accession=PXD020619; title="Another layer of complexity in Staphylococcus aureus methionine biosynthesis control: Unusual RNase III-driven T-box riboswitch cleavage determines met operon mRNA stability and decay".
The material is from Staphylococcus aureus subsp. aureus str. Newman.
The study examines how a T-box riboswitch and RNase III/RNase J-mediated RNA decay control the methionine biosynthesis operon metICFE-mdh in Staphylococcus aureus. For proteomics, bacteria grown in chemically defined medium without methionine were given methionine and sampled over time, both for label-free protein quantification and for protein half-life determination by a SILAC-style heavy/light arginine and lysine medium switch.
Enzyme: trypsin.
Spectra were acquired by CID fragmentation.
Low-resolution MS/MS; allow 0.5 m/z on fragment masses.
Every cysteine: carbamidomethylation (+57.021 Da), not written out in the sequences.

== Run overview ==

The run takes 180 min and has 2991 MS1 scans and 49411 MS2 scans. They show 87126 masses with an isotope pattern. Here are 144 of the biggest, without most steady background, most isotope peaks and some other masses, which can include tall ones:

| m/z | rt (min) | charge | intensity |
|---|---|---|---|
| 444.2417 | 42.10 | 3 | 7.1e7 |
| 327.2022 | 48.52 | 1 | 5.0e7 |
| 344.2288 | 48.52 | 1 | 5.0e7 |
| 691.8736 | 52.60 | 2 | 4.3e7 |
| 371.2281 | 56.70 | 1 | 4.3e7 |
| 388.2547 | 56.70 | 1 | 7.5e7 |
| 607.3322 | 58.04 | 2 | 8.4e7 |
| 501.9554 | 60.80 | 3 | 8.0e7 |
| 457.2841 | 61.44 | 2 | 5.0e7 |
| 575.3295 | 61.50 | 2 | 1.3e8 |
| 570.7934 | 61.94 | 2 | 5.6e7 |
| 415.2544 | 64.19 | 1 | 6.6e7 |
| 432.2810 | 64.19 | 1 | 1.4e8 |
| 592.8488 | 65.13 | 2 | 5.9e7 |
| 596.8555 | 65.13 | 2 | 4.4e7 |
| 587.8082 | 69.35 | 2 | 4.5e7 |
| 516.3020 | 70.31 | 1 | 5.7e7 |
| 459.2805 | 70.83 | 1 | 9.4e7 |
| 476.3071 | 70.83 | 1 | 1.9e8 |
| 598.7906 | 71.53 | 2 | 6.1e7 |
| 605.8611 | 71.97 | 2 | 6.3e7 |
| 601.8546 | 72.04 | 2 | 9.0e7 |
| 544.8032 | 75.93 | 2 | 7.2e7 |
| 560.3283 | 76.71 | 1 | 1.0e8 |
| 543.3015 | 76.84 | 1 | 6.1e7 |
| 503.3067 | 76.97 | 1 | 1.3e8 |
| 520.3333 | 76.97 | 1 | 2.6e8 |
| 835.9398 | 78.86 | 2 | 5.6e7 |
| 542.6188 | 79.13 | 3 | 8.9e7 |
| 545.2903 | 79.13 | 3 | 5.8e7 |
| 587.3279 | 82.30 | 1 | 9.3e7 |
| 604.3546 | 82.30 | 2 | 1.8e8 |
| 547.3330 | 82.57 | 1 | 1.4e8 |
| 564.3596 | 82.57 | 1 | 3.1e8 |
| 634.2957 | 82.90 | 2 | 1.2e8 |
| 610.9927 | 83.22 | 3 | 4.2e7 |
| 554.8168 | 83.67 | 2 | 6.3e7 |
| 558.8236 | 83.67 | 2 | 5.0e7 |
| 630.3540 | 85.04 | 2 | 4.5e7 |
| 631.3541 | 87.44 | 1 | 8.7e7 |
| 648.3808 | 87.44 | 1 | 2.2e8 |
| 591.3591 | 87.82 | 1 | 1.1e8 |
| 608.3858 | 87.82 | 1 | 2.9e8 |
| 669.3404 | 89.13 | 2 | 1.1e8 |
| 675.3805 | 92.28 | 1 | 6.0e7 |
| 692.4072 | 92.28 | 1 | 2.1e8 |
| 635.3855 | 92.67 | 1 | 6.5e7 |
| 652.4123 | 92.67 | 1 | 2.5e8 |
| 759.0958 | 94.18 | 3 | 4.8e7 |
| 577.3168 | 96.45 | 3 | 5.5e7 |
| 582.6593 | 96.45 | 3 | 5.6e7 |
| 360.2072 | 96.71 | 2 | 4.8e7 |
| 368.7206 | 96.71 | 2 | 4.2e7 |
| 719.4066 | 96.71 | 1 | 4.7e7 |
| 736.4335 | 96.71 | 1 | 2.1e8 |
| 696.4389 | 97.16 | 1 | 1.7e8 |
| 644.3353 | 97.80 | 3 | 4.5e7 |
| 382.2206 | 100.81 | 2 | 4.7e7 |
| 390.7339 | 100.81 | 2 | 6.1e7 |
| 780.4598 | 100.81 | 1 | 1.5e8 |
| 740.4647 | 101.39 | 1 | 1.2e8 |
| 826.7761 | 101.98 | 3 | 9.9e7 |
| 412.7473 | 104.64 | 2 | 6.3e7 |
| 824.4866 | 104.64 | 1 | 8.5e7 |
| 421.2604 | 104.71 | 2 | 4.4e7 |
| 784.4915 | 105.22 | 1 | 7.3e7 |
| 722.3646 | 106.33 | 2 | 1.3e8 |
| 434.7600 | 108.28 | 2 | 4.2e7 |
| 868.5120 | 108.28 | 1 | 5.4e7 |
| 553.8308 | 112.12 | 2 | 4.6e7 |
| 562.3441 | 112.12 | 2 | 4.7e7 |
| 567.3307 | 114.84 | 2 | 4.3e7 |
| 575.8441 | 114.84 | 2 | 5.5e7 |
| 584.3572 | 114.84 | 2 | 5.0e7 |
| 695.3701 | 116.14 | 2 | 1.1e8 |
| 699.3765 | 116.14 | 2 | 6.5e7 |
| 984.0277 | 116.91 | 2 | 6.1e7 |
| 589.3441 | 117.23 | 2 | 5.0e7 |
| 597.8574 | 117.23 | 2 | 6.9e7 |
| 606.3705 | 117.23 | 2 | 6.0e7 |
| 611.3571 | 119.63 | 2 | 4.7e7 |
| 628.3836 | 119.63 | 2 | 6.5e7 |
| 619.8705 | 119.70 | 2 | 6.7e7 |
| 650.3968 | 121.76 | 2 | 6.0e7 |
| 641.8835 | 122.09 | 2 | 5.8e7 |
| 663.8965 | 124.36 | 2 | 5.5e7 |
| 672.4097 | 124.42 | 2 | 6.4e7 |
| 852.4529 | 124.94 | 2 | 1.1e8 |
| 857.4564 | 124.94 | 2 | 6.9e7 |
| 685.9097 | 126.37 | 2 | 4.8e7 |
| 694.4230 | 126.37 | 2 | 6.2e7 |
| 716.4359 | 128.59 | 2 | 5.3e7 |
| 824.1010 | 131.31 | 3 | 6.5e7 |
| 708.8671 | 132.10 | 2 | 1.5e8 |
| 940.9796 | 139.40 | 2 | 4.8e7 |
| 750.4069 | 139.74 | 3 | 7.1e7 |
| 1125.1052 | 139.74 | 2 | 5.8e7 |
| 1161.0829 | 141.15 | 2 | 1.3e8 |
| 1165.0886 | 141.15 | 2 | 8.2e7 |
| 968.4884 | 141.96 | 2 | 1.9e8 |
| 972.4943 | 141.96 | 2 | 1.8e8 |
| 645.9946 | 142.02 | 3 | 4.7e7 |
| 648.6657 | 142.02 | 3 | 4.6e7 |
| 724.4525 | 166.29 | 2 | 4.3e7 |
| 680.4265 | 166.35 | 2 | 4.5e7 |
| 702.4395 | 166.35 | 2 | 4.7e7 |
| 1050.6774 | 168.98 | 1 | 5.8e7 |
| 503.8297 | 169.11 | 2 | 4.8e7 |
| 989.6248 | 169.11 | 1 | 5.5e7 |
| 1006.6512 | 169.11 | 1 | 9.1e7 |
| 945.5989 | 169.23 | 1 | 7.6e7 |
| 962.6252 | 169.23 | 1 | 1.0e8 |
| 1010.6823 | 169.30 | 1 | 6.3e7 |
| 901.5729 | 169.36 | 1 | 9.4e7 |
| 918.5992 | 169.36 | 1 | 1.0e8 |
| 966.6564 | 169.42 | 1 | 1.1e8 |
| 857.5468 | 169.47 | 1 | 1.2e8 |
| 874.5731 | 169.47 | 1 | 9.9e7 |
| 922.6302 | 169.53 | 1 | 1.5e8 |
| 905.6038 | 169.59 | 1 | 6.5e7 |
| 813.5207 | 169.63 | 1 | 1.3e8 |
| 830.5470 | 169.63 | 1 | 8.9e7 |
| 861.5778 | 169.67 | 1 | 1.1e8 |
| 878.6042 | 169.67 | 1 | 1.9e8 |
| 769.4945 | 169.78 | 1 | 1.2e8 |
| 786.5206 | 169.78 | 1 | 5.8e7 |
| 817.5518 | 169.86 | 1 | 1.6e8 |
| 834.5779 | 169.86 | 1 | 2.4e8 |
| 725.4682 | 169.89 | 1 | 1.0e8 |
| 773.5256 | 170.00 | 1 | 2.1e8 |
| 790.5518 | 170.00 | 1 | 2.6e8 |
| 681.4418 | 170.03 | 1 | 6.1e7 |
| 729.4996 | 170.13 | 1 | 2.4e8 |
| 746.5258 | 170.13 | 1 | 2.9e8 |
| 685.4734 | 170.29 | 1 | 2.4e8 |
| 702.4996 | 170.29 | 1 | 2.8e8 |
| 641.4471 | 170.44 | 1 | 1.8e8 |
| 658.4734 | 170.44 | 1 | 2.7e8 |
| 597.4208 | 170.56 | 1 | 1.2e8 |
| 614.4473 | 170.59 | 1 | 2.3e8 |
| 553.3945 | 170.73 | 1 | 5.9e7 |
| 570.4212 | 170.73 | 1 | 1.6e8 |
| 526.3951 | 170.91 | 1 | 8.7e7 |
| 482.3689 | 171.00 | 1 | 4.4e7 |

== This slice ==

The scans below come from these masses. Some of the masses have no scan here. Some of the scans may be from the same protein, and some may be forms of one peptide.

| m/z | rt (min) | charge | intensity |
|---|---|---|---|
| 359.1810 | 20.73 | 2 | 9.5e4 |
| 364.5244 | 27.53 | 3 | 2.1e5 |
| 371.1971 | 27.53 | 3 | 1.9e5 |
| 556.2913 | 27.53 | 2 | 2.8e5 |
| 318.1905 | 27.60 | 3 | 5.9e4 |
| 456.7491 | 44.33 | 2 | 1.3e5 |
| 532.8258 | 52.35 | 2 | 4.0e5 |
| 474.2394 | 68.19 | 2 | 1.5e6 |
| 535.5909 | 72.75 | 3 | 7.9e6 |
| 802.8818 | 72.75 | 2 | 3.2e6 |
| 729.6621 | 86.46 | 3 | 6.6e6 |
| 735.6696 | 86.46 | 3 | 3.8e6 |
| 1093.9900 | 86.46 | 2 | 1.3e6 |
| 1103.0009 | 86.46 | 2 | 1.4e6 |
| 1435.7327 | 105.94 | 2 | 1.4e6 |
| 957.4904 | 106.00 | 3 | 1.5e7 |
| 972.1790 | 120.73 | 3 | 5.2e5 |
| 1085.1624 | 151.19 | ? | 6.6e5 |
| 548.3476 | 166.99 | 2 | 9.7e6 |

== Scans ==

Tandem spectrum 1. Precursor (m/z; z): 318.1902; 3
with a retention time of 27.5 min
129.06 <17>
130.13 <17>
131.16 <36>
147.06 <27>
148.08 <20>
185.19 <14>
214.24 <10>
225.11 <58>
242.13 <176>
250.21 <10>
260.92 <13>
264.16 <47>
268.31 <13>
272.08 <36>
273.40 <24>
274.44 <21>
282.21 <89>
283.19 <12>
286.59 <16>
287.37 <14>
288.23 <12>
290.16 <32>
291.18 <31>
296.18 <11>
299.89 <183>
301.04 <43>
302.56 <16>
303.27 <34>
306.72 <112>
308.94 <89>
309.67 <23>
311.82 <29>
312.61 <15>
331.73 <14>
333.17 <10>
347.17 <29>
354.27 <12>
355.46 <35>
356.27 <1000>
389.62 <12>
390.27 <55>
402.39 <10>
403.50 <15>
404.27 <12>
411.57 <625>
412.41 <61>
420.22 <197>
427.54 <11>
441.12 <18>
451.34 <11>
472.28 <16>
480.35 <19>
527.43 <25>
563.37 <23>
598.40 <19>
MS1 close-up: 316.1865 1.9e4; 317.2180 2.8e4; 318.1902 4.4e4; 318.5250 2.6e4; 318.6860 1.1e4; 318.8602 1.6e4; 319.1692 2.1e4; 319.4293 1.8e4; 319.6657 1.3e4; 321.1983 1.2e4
Possible peptides: {"LQLAHVGSK": 0.90}
What each peak is: 147.06 (y1); 390.27 (y4); 527.43 (y5); 264.16 (y5^2); 299.89 (y6^2); 356.27 (y7^2); 420.22 (y8^2); 242.13 (b2); 355.46 (b3); 563.37 (b5); 282.21 (b5^2); 225.11 (b2-NH3)

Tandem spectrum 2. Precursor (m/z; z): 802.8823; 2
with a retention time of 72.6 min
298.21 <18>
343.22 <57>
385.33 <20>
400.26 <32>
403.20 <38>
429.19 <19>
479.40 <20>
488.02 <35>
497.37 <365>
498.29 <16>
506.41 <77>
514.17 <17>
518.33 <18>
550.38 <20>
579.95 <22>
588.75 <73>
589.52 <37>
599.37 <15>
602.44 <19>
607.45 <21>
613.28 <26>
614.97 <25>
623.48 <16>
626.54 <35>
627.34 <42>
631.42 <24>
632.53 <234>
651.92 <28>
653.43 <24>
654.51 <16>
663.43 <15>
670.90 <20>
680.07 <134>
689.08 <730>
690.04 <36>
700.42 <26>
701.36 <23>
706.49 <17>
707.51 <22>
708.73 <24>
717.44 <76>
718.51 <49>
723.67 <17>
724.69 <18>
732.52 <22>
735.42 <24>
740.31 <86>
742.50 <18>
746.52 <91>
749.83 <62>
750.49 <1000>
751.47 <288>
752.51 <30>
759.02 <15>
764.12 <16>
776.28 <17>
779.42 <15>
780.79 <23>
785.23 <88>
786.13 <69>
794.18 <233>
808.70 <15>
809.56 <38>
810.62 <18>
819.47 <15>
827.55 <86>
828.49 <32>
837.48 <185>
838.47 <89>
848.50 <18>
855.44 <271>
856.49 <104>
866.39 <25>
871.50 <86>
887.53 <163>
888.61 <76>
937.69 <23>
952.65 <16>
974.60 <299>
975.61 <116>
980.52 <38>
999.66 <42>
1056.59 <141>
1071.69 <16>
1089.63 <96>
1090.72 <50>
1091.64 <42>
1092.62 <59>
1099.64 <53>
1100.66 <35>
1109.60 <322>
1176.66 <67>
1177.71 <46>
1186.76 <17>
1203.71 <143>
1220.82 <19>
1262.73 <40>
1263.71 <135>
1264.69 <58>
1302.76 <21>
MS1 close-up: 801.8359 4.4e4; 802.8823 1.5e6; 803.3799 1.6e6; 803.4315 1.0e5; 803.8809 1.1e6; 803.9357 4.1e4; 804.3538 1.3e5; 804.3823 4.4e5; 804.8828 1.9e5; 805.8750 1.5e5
Possible peptides: {"LDISSDSHPFYTGR[+10.0083]": 0.99}
Source protein: Large ribosomal subunit protein bL31B (rpmE2, A6QIW4)
What each peak is: 343.22 (y3); 506.41 (y4); 653.43 (y5); 750.49 (y6); 887.53 (y7); 974.60 (y8); 1089.63 (y9); 1176.66 (y10); 1263.71 (y11); 632.53 (y11^2); 689.08 (y12^2); 746.52 (y13^2); 631.42 (b6); 855.44 (b8); 1099.64 (b10); 1262.73 (b11); 732.52 (y6-H2O); 680.07 (y12-H2O^2); 700.42 (b7-H2O); 837.48 (b8-H2O); 827.55 (a8); 794.18 (precursor-H2O^2); 751.47 (y6+i); 838.47 (b8-H2O+i); 856.49 (b8+i); 888.61 (y7+i); 975.61 (y8+i); 1090.72 (y9+i); 1100.66 (b10+i); 1177.71 (y10+i); 1264.69 (y11+i)

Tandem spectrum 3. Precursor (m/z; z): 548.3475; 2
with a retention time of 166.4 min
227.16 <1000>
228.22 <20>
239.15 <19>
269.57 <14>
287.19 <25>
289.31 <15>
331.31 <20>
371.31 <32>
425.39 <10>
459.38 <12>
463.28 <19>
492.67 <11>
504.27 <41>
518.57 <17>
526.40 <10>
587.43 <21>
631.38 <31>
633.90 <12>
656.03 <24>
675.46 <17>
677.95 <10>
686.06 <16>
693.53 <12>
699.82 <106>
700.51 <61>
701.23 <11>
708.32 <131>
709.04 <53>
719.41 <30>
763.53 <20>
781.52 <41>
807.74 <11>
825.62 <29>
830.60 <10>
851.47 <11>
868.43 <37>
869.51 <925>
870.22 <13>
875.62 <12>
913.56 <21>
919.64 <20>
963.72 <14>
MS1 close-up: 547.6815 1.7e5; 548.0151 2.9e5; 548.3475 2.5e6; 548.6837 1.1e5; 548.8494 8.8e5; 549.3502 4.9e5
Possible peptides: unknown

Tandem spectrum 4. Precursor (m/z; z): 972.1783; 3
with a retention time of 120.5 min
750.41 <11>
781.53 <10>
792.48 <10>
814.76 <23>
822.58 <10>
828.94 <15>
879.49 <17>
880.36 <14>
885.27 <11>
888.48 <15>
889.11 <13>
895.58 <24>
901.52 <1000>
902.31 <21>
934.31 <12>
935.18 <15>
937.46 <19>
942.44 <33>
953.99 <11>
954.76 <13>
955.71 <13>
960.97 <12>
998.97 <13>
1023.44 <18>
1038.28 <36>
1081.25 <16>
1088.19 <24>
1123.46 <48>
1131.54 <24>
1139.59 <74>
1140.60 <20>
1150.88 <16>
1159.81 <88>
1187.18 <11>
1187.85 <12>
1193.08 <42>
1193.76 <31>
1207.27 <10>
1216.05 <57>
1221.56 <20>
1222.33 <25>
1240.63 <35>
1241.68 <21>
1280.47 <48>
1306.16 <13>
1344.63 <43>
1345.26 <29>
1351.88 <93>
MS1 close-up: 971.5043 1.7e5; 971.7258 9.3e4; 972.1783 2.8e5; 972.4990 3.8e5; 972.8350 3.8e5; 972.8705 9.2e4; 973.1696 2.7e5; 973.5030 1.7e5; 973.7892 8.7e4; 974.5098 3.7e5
Possible peptides: {"LLEEGQAVEFEVVEGDR[+10.0083]GPQAANVVK[+8.0142]L": 0.50}
Source protein: a variant or close relative of Cold shock protein CspA (cspA, Q7A2R8), if the peptide is right
What each peak is: 1038.28 (y19^2); 1280.47 (y24^2)

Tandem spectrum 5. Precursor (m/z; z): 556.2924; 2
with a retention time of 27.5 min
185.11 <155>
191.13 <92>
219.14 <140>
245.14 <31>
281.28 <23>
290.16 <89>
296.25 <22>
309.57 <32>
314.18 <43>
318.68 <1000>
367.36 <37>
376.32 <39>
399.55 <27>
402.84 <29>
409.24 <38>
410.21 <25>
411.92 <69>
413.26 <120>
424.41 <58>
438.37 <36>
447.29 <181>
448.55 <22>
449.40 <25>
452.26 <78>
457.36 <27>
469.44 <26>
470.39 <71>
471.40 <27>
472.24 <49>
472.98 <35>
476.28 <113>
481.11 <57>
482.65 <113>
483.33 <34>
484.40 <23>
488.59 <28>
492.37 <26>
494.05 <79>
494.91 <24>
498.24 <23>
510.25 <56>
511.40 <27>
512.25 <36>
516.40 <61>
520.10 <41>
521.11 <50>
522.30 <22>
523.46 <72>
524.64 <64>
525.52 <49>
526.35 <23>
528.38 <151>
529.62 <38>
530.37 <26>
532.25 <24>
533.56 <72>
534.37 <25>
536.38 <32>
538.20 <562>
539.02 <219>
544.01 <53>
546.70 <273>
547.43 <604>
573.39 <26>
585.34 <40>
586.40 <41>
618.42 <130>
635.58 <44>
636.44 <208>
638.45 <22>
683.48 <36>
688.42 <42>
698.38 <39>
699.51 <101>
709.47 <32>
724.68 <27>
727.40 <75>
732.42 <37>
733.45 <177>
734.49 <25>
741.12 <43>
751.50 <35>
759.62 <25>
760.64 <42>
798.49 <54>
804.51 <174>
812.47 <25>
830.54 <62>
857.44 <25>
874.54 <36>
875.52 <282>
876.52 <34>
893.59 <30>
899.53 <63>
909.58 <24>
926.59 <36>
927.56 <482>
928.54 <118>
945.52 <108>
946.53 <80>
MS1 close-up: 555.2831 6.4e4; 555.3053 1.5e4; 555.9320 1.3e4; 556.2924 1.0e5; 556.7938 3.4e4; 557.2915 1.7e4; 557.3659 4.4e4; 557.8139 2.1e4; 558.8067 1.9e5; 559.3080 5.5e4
Possible peptides: {"FAAADGR[+10.0083]VER[+10.0083]": 0.99}
Source protein: Large ribosomal subunit protein bL31B (rpmE2, A6QIW4)
What each peak is: 185.11 (y1); 314.18 (y2); 413.26 (y3); 636.44 (y5); 318.68 (y5^2); 751.50 (y6); 893.59 (y8); 447.29 (y8^2); 219.14 (b2); 290.16 (b3); 476.28 (b5); 699.51 (b7); 798.49 (b8); 927.56 (b9); 296.25 (y2-H2O); 618.42 (y5-H2O); 733.45 (y6-H2O); 804.51 (y7-H2O); 875.52 (y8-H2O); 909.58 (b9-H2O); 191.13 (a2); 547.43 (precursor-H2O^2); 928.54 (b9+i)

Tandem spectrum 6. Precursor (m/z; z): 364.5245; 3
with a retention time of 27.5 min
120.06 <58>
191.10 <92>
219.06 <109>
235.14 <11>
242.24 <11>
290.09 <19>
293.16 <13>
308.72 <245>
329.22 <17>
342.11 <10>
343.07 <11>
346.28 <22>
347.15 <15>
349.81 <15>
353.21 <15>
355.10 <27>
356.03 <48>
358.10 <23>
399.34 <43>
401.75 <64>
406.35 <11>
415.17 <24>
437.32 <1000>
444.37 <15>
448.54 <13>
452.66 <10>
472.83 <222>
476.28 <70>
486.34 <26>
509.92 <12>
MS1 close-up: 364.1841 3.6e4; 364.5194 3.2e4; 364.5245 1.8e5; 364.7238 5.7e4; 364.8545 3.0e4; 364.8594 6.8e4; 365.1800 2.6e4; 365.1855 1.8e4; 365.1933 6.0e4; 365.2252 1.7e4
Relative to scan 5, the neutral mass is about 20.02 Da lighter. Shared peaks include that scan's b2 and b5. Moved by the same mass, divided by the ion's charge: scan 5's y5^2 to 308.72, y8^2 to 437.32.
Possible peptides: {"FAAADGRVER": 0.90}
Source protein: Large ribosomal subunit protein bL31B (rpmE2, A6QIW4)
What each peak is: 308.72 (y5^2); 401.75 (y7^2); 437.32 (y8^2); 472.83 (y9^2); 219.06 (b2); 476.28 (b5); 191.10 (a2)

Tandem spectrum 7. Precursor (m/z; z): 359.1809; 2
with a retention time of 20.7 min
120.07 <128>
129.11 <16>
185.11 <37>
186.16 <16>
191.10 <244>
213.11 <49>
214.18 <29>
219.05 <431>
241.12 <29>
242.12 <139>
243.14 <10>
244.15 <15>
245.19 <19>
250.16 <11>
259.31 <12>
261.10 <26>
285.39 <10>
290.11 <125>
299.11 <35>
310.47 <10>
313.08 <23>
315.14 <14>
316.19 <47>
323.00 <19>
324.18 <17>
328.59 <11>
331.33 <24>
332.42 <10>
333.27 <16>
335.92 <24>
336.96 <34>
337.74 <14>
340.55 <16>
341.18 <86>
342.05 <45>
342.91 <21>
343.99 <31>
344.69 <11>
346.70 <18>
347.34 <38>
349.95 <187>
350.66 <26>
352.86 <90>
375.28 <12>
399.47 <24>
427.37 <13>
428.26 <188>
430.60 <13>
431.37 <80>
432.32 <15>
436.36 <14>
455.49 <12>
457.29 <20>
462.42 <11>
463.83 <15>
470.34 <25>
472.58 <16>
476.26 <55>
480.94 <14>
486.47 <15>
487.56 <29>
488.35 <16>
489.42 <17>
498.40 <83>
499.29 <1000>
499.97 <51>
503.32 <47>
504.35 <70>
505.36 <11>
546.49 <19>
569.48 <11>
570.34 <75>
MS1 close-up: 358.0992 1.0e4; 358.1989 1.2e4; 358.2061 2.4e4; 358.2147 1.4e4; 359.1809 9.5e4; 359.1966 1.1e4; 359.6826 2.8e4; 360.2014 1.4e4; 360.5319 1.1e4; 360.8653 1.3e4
Relative to scan 5, the neutral mass is about 394.22 Da lighter. The peaks in common include that scan's b2, b3, b5 and y1. Moved by the same mass: scan 5's y5 to 242.12 (y2 here), y8 to 499.29 (y5 here).
Possible peptides: {"FAAADGR[+10.0083]": 0.95}
Source protein: Large ribosomal subunit protein bL31B (rpmE2, A6QIW4)
What each peak is: 185.11 (y1); 242.12 (y2); 428.26 (y4); 499.29 (y5); 570.34 (y6); 219.05 (b2); 290.11 (b3); 476.26 (b5); 191.10 (a2); 349.95 (precursor-H2O^2)

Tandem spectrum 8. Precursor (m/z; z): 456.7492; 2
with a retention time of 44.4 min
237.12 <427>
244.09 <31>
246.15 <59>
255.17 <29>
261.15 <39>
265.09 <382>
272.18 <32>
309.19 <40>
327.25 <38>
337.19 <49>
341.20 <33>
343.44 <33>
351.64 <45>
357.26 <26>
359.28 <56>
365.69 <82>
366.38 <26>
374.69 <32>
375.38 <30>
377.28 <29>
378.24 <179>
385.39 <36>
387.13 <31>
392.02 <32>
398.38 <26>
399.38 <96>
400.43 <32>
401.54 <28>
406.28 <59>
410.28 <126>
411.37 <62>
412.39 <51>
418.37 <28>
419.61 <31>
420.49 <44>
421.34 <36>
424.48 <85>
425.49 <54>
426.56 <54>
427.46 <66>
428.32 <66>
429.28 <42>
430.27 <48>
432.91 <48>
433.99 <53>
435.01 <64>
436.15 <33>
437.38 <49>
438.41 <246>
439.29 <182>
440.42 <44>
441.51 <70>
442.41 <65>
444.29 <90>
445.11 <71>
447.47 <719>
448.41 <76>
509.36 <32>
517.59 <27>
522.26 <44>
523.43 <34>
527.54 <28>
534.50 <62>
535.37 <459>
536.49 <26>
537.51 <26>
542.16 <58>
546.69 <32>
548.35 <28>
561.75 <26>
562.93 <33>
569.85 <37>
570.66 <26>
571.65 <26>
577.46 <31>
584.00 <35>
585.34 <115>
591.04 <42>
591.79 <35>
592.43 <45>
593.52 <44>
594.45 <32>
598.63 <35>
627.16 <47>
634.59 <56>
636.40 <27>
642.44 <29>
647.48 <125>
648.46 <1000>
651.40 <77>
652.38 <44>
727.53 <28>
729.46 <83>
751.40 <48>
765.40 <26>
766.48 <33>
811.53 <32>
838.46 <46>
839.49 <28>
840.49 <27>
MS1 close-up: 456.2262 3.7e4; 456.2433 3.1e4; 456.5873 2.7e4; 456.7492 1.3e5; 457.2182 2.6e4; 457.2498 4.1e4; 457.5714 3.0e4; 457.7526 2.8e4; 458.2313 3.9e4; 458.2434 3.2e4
Possible peptides: {"TYLPEGPK[+8.0142]": 0.95}
Source protein: GTPase Era (era, A6QHB0)
What each peak is: 309.19 (y3); 438.41 (y4); 535.37 (y5); 648.46 (y6); 811.53 (y7); 265.09 (b2); 378.24 (b3); 237.12 (a2); 447.47 (precursor-H2O^2); 536.49 (y5+i)

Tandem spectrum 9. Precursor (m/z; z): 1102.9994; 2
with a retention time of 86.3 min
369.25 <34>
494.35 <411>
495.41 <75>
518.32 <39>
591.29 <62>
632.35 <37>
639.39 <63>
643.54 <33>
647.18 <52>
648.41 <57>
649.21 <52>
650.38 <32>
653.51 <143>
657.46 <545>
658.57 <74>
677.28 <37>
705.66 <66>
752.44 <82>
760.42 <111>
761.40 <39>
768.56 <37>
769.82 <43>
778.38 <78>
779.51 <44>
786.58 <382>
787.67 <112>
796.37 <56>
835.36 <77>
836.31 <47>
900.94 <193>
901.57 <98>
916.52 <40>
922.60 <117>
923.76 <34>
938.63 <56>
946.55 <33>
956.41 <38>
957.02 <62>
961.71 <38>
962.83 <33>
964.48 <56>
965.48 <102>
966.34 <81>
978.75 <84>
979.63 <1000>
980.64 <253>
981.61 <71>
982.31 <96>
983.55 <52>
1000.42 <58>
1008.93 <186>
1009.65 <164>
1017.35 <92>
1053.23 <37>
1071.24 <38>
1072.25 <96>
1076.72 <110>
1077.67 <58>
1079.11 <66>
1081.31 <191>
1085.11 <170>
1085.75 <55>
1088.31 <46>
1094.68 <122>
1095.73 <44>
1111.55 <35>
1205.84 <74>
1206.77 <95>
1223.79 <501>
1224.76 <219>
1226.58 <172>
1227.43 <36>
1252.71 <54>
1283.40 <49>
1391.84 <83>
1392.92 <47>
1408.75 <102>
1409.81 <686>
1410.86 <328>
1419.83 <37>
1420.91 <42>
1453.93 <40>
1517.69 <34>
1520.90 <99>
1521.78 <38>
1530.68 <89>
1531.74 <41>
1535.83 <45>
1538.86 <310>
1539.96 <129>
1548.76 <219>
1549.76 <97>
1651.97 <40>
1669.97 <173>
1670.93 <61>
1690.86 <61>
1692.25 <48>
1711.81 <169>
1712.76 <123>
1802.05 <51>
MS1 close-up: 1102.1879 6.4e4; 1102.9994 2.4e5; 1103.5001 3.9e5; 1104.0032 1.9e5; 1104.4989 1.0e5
Possible peptides: {"TSSEMMEWEDGK[+8.0142]EYPVIR[+10.0083]": 0.99}
Source protein: Large ribosomal subunit protein bL31B (rpmE2, A6QIW4)
What each peak is: 494.35 (y4); 657.46 (y5); 786.58 (y6); 922.60 (y7); 979.63 (y8); 1094.68 (y9); 1223.79 (y10); 1409.81 (y11); 705.66 (y11^2); 1538.86 (y12); 1669.97 (y13); 900.94 (y14^2); 1008.93 (y16^2); 796.37 (b7); 982.31 (b8); 1111.55 (b9); 1226.58 (b10); 1283.40 (b11); 1419.83 (b12); 1548.76 (b13); 1711.81 (b14); 961.71 (y8-H2O); 1076.72 (y9-H2O); 1205.84 (y10-H2O); 1206.77 (y10-NH3); 1391.84 (y11-H2O); 1520.90 (y12-H2O); 1651.97 (y13-H2O); 518.32 (b5-H2O); 778.38 (b7-H2O); 964.48 (b8-H2O); 1530.68 (b13-H2O); 965.48 (y15^2 or b8-NH3); 495.41 (y4+i); 658.57 (y5+i); 779.51 (b7-H2O+i); 787.67 (y6+i); 923.76 (y7+i); 980.64 (y8+i); 1095.73 (y9+i); 1224.76 (y10+i); 1227.43 (b10+i); 1410.86 (y11+i); 1539.96 (y12+i); 1549.76 (b13+i); 1670.93 (y13+i); 1712.76 (b14+i)

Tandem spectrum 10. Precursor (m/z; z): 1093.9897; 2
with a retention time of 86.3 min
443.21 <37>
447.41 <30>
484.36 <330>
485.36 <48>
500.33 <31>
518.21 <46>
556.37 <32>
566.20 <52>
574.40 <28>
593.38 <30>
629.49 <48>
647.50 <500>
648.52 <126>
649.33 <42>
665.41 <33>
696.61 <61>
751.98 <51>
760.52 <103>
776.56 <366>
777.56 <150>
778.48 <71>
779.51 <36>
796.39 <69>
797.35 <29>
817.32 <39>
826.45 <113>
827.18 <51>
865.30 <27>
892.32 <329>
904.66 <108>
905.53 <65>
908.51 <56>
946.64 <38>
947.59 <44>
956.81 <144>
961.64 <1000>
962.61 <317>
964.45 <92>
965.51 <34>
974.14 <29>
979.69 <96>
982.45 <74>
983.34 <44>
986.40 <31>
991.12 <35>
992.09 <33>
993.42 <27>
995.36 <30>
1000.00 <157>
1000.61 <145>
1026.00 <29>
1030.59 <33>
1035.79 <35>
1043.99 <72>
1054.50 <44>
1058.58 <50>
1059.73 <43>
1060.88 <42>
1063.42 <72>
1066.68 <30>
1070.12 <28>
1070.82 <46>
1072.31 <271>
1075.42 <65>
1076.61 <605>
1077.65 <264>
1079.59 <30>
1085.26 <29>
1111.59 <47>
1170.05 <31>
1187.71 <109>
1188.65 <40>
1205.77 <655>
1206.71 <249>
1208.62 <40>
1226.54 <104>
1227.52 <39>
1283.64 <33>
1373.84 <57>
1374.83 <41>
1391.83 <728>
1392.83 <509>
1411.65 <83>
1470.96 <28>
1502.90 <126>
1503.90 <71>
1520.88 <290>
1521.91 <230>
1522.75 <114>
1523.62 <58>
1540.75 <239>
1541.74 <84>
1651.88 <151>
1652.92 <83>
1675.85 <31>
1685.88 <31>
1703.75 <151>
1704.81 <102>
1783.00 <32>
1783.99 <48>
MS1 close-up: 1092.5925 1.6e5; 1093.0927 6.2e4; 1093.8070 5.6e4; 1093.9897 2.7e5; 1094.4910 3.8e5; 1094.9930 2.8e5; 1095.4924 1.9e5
Against scan 9, the neutral mass is about 18.02 Da lighter. The peaks in common include scan 9's b7, b8, b9, b10 and b11. Moved by the same mass: that scan's y7 to 904.66, y8 to 961.64, y9 to 1076.61, y10 to 1205.77, y11 to 1391.83.
Possible peptides: {"TSSEMMEWEDGKEYPVIR": 0.99}
Source protein: Large ribosomal subunit protein bL31B (rpmE2, A6QIW4)
What each peak is: 484.36 (y4); 647.50 (y5); 776.56 (y6); 904.66 (y7); 961.64 (y8); 1076.61 (y9); 1205.77 (y10); 1391.83 (y11); 1520.88 (y12); 1651.88 (y13); 826.45 (y13^2); 1783.00 (y14); 892.32 (y14^2); 956.81 (y15^2); 1000.00 (y16^2); 796.39 (b7); 982.45 (b8); 1111.59 (b9); 1226.54 (b10); 1283.64 (b11); 1411.65 (b12); 1540.75 (b13); 1703.75 (b14); 629.49 (y5-H2O); 1058.58 (y9-H2O); 1187.71 (y10-H2O); 1373.84 (y11-H2O); 1502.90 (y12-H2O); 518.21 (b5-H2O); 964.45 (b8-H2O); 1208.62 (b10-H2O); 485.36 (y4+i); 648.52 (y5+i); 777.56 (y6+i); 797.35 (b7+i); 905.53 (y7+i); 962.61 (y8+i); 965.51 (b8-H2O+i); 983.34 (b8+i); 1077.65 (y9+i); 1206.71 (y10+i); 1227.52 (b10+i); 1392.83 (y11+i); 1521.91 (y12+i); 1541.74 (b13+i); 1652.92 (y13+i); 1704.81 (b14+i)

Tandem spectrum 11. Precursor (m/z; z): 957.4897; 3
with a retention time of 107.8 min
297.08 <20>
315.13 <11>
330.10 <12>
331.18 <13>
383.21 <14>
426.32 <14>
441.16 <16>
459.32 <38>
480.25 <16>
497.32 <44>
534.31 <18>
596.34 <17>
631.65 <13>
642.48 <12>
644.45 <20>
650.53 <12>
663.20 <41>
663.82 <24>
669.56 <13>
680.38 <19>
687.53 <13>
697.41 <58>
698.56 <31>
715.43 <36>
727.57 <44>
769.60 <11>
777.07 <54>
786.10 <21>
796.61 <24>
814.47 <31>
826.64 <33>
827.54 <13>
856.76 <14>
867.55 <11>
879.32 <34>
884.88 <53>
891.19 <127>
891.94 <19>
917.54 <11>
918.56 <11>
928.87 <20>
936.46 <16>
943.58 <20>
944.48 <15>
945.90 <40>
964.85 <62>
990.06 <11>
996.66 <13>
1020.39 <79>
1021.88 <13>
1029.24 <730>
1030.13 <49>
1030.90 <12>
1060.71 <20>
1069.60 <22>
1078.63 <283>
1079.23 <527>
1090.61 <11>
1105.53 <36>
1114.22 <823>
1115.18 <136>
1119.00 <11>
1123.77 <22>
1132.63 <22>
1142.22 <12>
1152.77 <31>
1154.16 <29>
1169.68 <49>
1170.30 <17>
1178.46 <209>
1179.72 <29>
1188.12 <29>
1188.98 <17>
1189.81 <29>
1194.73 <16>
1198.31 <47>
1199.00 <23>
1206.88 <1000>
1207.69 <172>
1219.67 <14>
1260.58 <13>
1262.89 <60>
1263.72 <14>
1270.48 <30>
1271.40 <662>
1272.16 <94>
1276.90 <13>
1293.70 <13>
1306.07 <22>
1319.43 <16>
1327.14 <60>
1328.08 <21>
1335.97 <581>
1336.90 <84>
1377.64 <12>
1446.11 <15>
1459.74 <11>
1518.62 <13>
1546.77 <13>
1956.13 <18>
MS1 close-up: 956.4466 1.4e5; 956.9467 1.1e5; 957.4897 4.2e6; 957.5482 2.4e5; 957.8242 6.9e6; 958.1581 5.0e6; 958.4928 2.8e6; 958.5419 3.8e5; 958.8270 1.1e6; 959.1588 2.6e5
Possible peptides: {"SLEEGQAVEFEVVEGDRGPQAANVVKL": 0.99}
Source protein: Cold shock protein CspA (cspA, Q7A2R8)
What each peak is: 1152.77 (y11); 663.20 (y13^2); 727.57 (y14^2); 777.07 (y15^2); 826.64 (y16^2); 891.19 (y17^2); 964.85 (y18^2); 1029.24 (y19^2); 1078.63 (y20^2); 1114.22 (y21^2); 1178.46 (y22^2); 1206.88 (y23^2); 1271.40 (y24^2); 1335.97 (y25^2); 459.32 (b4); 715.43 (b7); 814.47 (b8); 943.58 (b9); 1079.23 (b20^2); 1306.07 (b25^2); 1069.60 (y20-H2O^2); 944.48 (b9+i)

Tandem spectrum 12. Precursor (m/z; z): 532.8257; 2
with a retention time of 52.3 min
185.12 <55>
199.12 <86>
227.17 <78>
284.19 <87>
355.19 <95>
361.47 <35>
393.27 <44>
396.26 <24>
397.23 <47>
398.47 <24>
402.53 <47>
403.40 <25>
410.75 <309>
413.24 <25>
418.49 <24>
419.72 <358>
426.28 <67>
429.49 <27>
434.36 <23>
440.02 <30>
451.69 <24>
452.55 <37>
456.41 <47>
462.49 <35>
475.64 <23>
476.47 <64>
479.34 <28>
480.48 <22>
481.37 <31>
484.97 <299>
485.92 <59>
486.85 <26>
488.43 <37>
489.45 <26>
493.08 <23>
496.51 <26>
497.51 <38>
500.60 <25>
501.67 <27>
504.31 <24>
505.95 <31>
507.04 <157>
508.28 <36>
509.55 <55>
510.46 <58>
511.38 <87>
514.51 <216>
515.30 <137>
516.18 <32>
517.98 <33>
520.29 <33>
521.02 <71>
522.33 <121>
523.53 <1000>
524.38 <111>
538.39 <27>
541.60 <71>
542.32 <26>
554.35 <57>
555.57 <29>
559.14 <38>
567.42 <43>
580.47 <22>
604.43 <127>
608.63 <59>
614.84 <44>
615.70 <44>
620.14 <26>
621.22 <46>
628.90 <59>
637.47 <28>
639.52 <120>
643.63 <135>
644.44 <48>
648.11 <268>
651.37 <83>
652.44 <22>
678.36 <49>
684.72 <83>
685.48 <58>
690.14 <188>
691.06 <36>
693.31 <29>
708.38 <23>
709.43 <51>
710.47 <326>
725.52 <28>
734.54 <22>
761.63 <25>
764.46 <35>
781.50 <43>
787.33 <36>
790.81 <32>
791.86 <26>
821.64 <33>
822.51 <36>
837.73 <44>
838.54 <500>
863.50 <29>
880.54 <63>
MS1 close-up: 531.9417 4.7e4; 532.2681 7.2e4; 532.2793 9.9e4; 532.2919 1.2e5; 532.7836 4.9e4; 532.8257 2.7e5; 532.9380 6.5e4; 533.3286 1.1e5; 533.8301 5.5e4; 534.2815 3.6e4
Possible peptides: {"LIQAQNLVR[+10.0083]": 0.50, "LIQAQNIVR[+10.0083]": 0.50}
I/L variants: identical fragment masses.
Source protein: Fibrinogen-binding protein (fib, A6QG59)
What each peak is under the best match: 185.12 (y1); 284.19 (y2); 397.23 (y3); 511.38 (y4); 639.52 (y5); 710.47 (y6); 838.54 (y7); 419.72 (y7^2); 227.17 (b2); 355.19 (b3); 426.28 (b4); 554.35 (b5); 781.50 (b7); 880.54 (b8); 651.37 (b6-NH3); 764.46 (b7-NH3); 863.50 (b8-NH3); 199.12 (a2); 523.53 (precursor-H2O^2); 652.44 (b6-NH3+i)

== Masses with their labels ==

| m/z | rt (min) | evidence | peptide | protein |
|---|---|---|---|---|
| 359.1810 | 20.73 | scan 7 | FAAADGR[+10.0083] | rpmE2 |
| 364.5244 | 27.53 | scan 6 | FAAADGRVER | rpmE2 |
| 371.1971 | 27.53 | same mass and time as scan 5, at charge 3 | FAAADGR[+10.0083]VER[+10.0083] | rpmE2 |
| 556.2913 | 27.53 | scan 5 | FAAADGR[+10.0083]VER[+10.0083] | rpmE2 |
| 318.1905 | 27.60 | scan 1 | LQLAHVGSK | - |
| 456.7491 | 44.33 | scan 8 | TYLPEGPK[+8.0142] | era |
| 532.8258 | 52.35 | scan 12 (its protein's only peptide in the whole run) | LIQAQNLVR[+10.0083] (I or L uncertain) | fib (rests on one peptide) |
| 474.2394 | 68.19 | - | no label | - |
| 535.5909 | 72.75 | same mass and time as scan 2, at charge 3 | LDISSDSHPFYTGR[+10.0083] | rpmE2 |
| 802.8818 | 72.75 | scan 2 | LDISSDSHPFYTGR[+10.0083] | rpmE2 |
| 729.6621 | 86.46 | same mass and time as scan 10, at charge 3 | TSSEMMEWEDGKEYPVIR | rpmE2 |
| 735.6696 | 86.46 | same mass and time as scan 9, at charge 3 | TSSEMMEWEDGK[+8.0142]EYPVIR[+10.0083] | rpmE2 |
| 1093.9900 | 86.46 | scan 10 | TSSEMMEWEDGKEYPVIR | rpmE2 |
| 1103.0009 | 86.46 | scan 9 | TSSEMMEWEDGK[+8.0142]EYPVIR[+10.0083] | rpmE2 |
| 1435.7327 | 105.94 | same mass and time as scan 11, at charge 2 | SLEEGQAVEFEVVEGDRGPQAANVVKL | cspA |
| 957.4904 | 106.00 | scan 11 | SLEEGQAVEFEVVEGDRGPQAANVVKL | cspA |
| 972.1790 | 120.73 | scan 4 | LLEEGQAVEFEVVEGDR[+10.0083]GPQAANVVK[+8.0142]L (uncertain) | a variant or close relative of cspA, if the peptide is right |
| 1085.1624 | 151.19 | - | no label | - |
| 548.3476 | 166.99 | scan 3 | probably a PEG-type polymer or detergent, one of a series with steps of C2H4O | - |

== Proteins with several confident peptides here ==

- Scans 2, 5, 6, 7, 9 and 10: 4 peptides of Large ribosomal subunit protein bL31B (rpmE2, A6QIW4). These scans cover residues 30-61 and 64-73 of its 84 residues.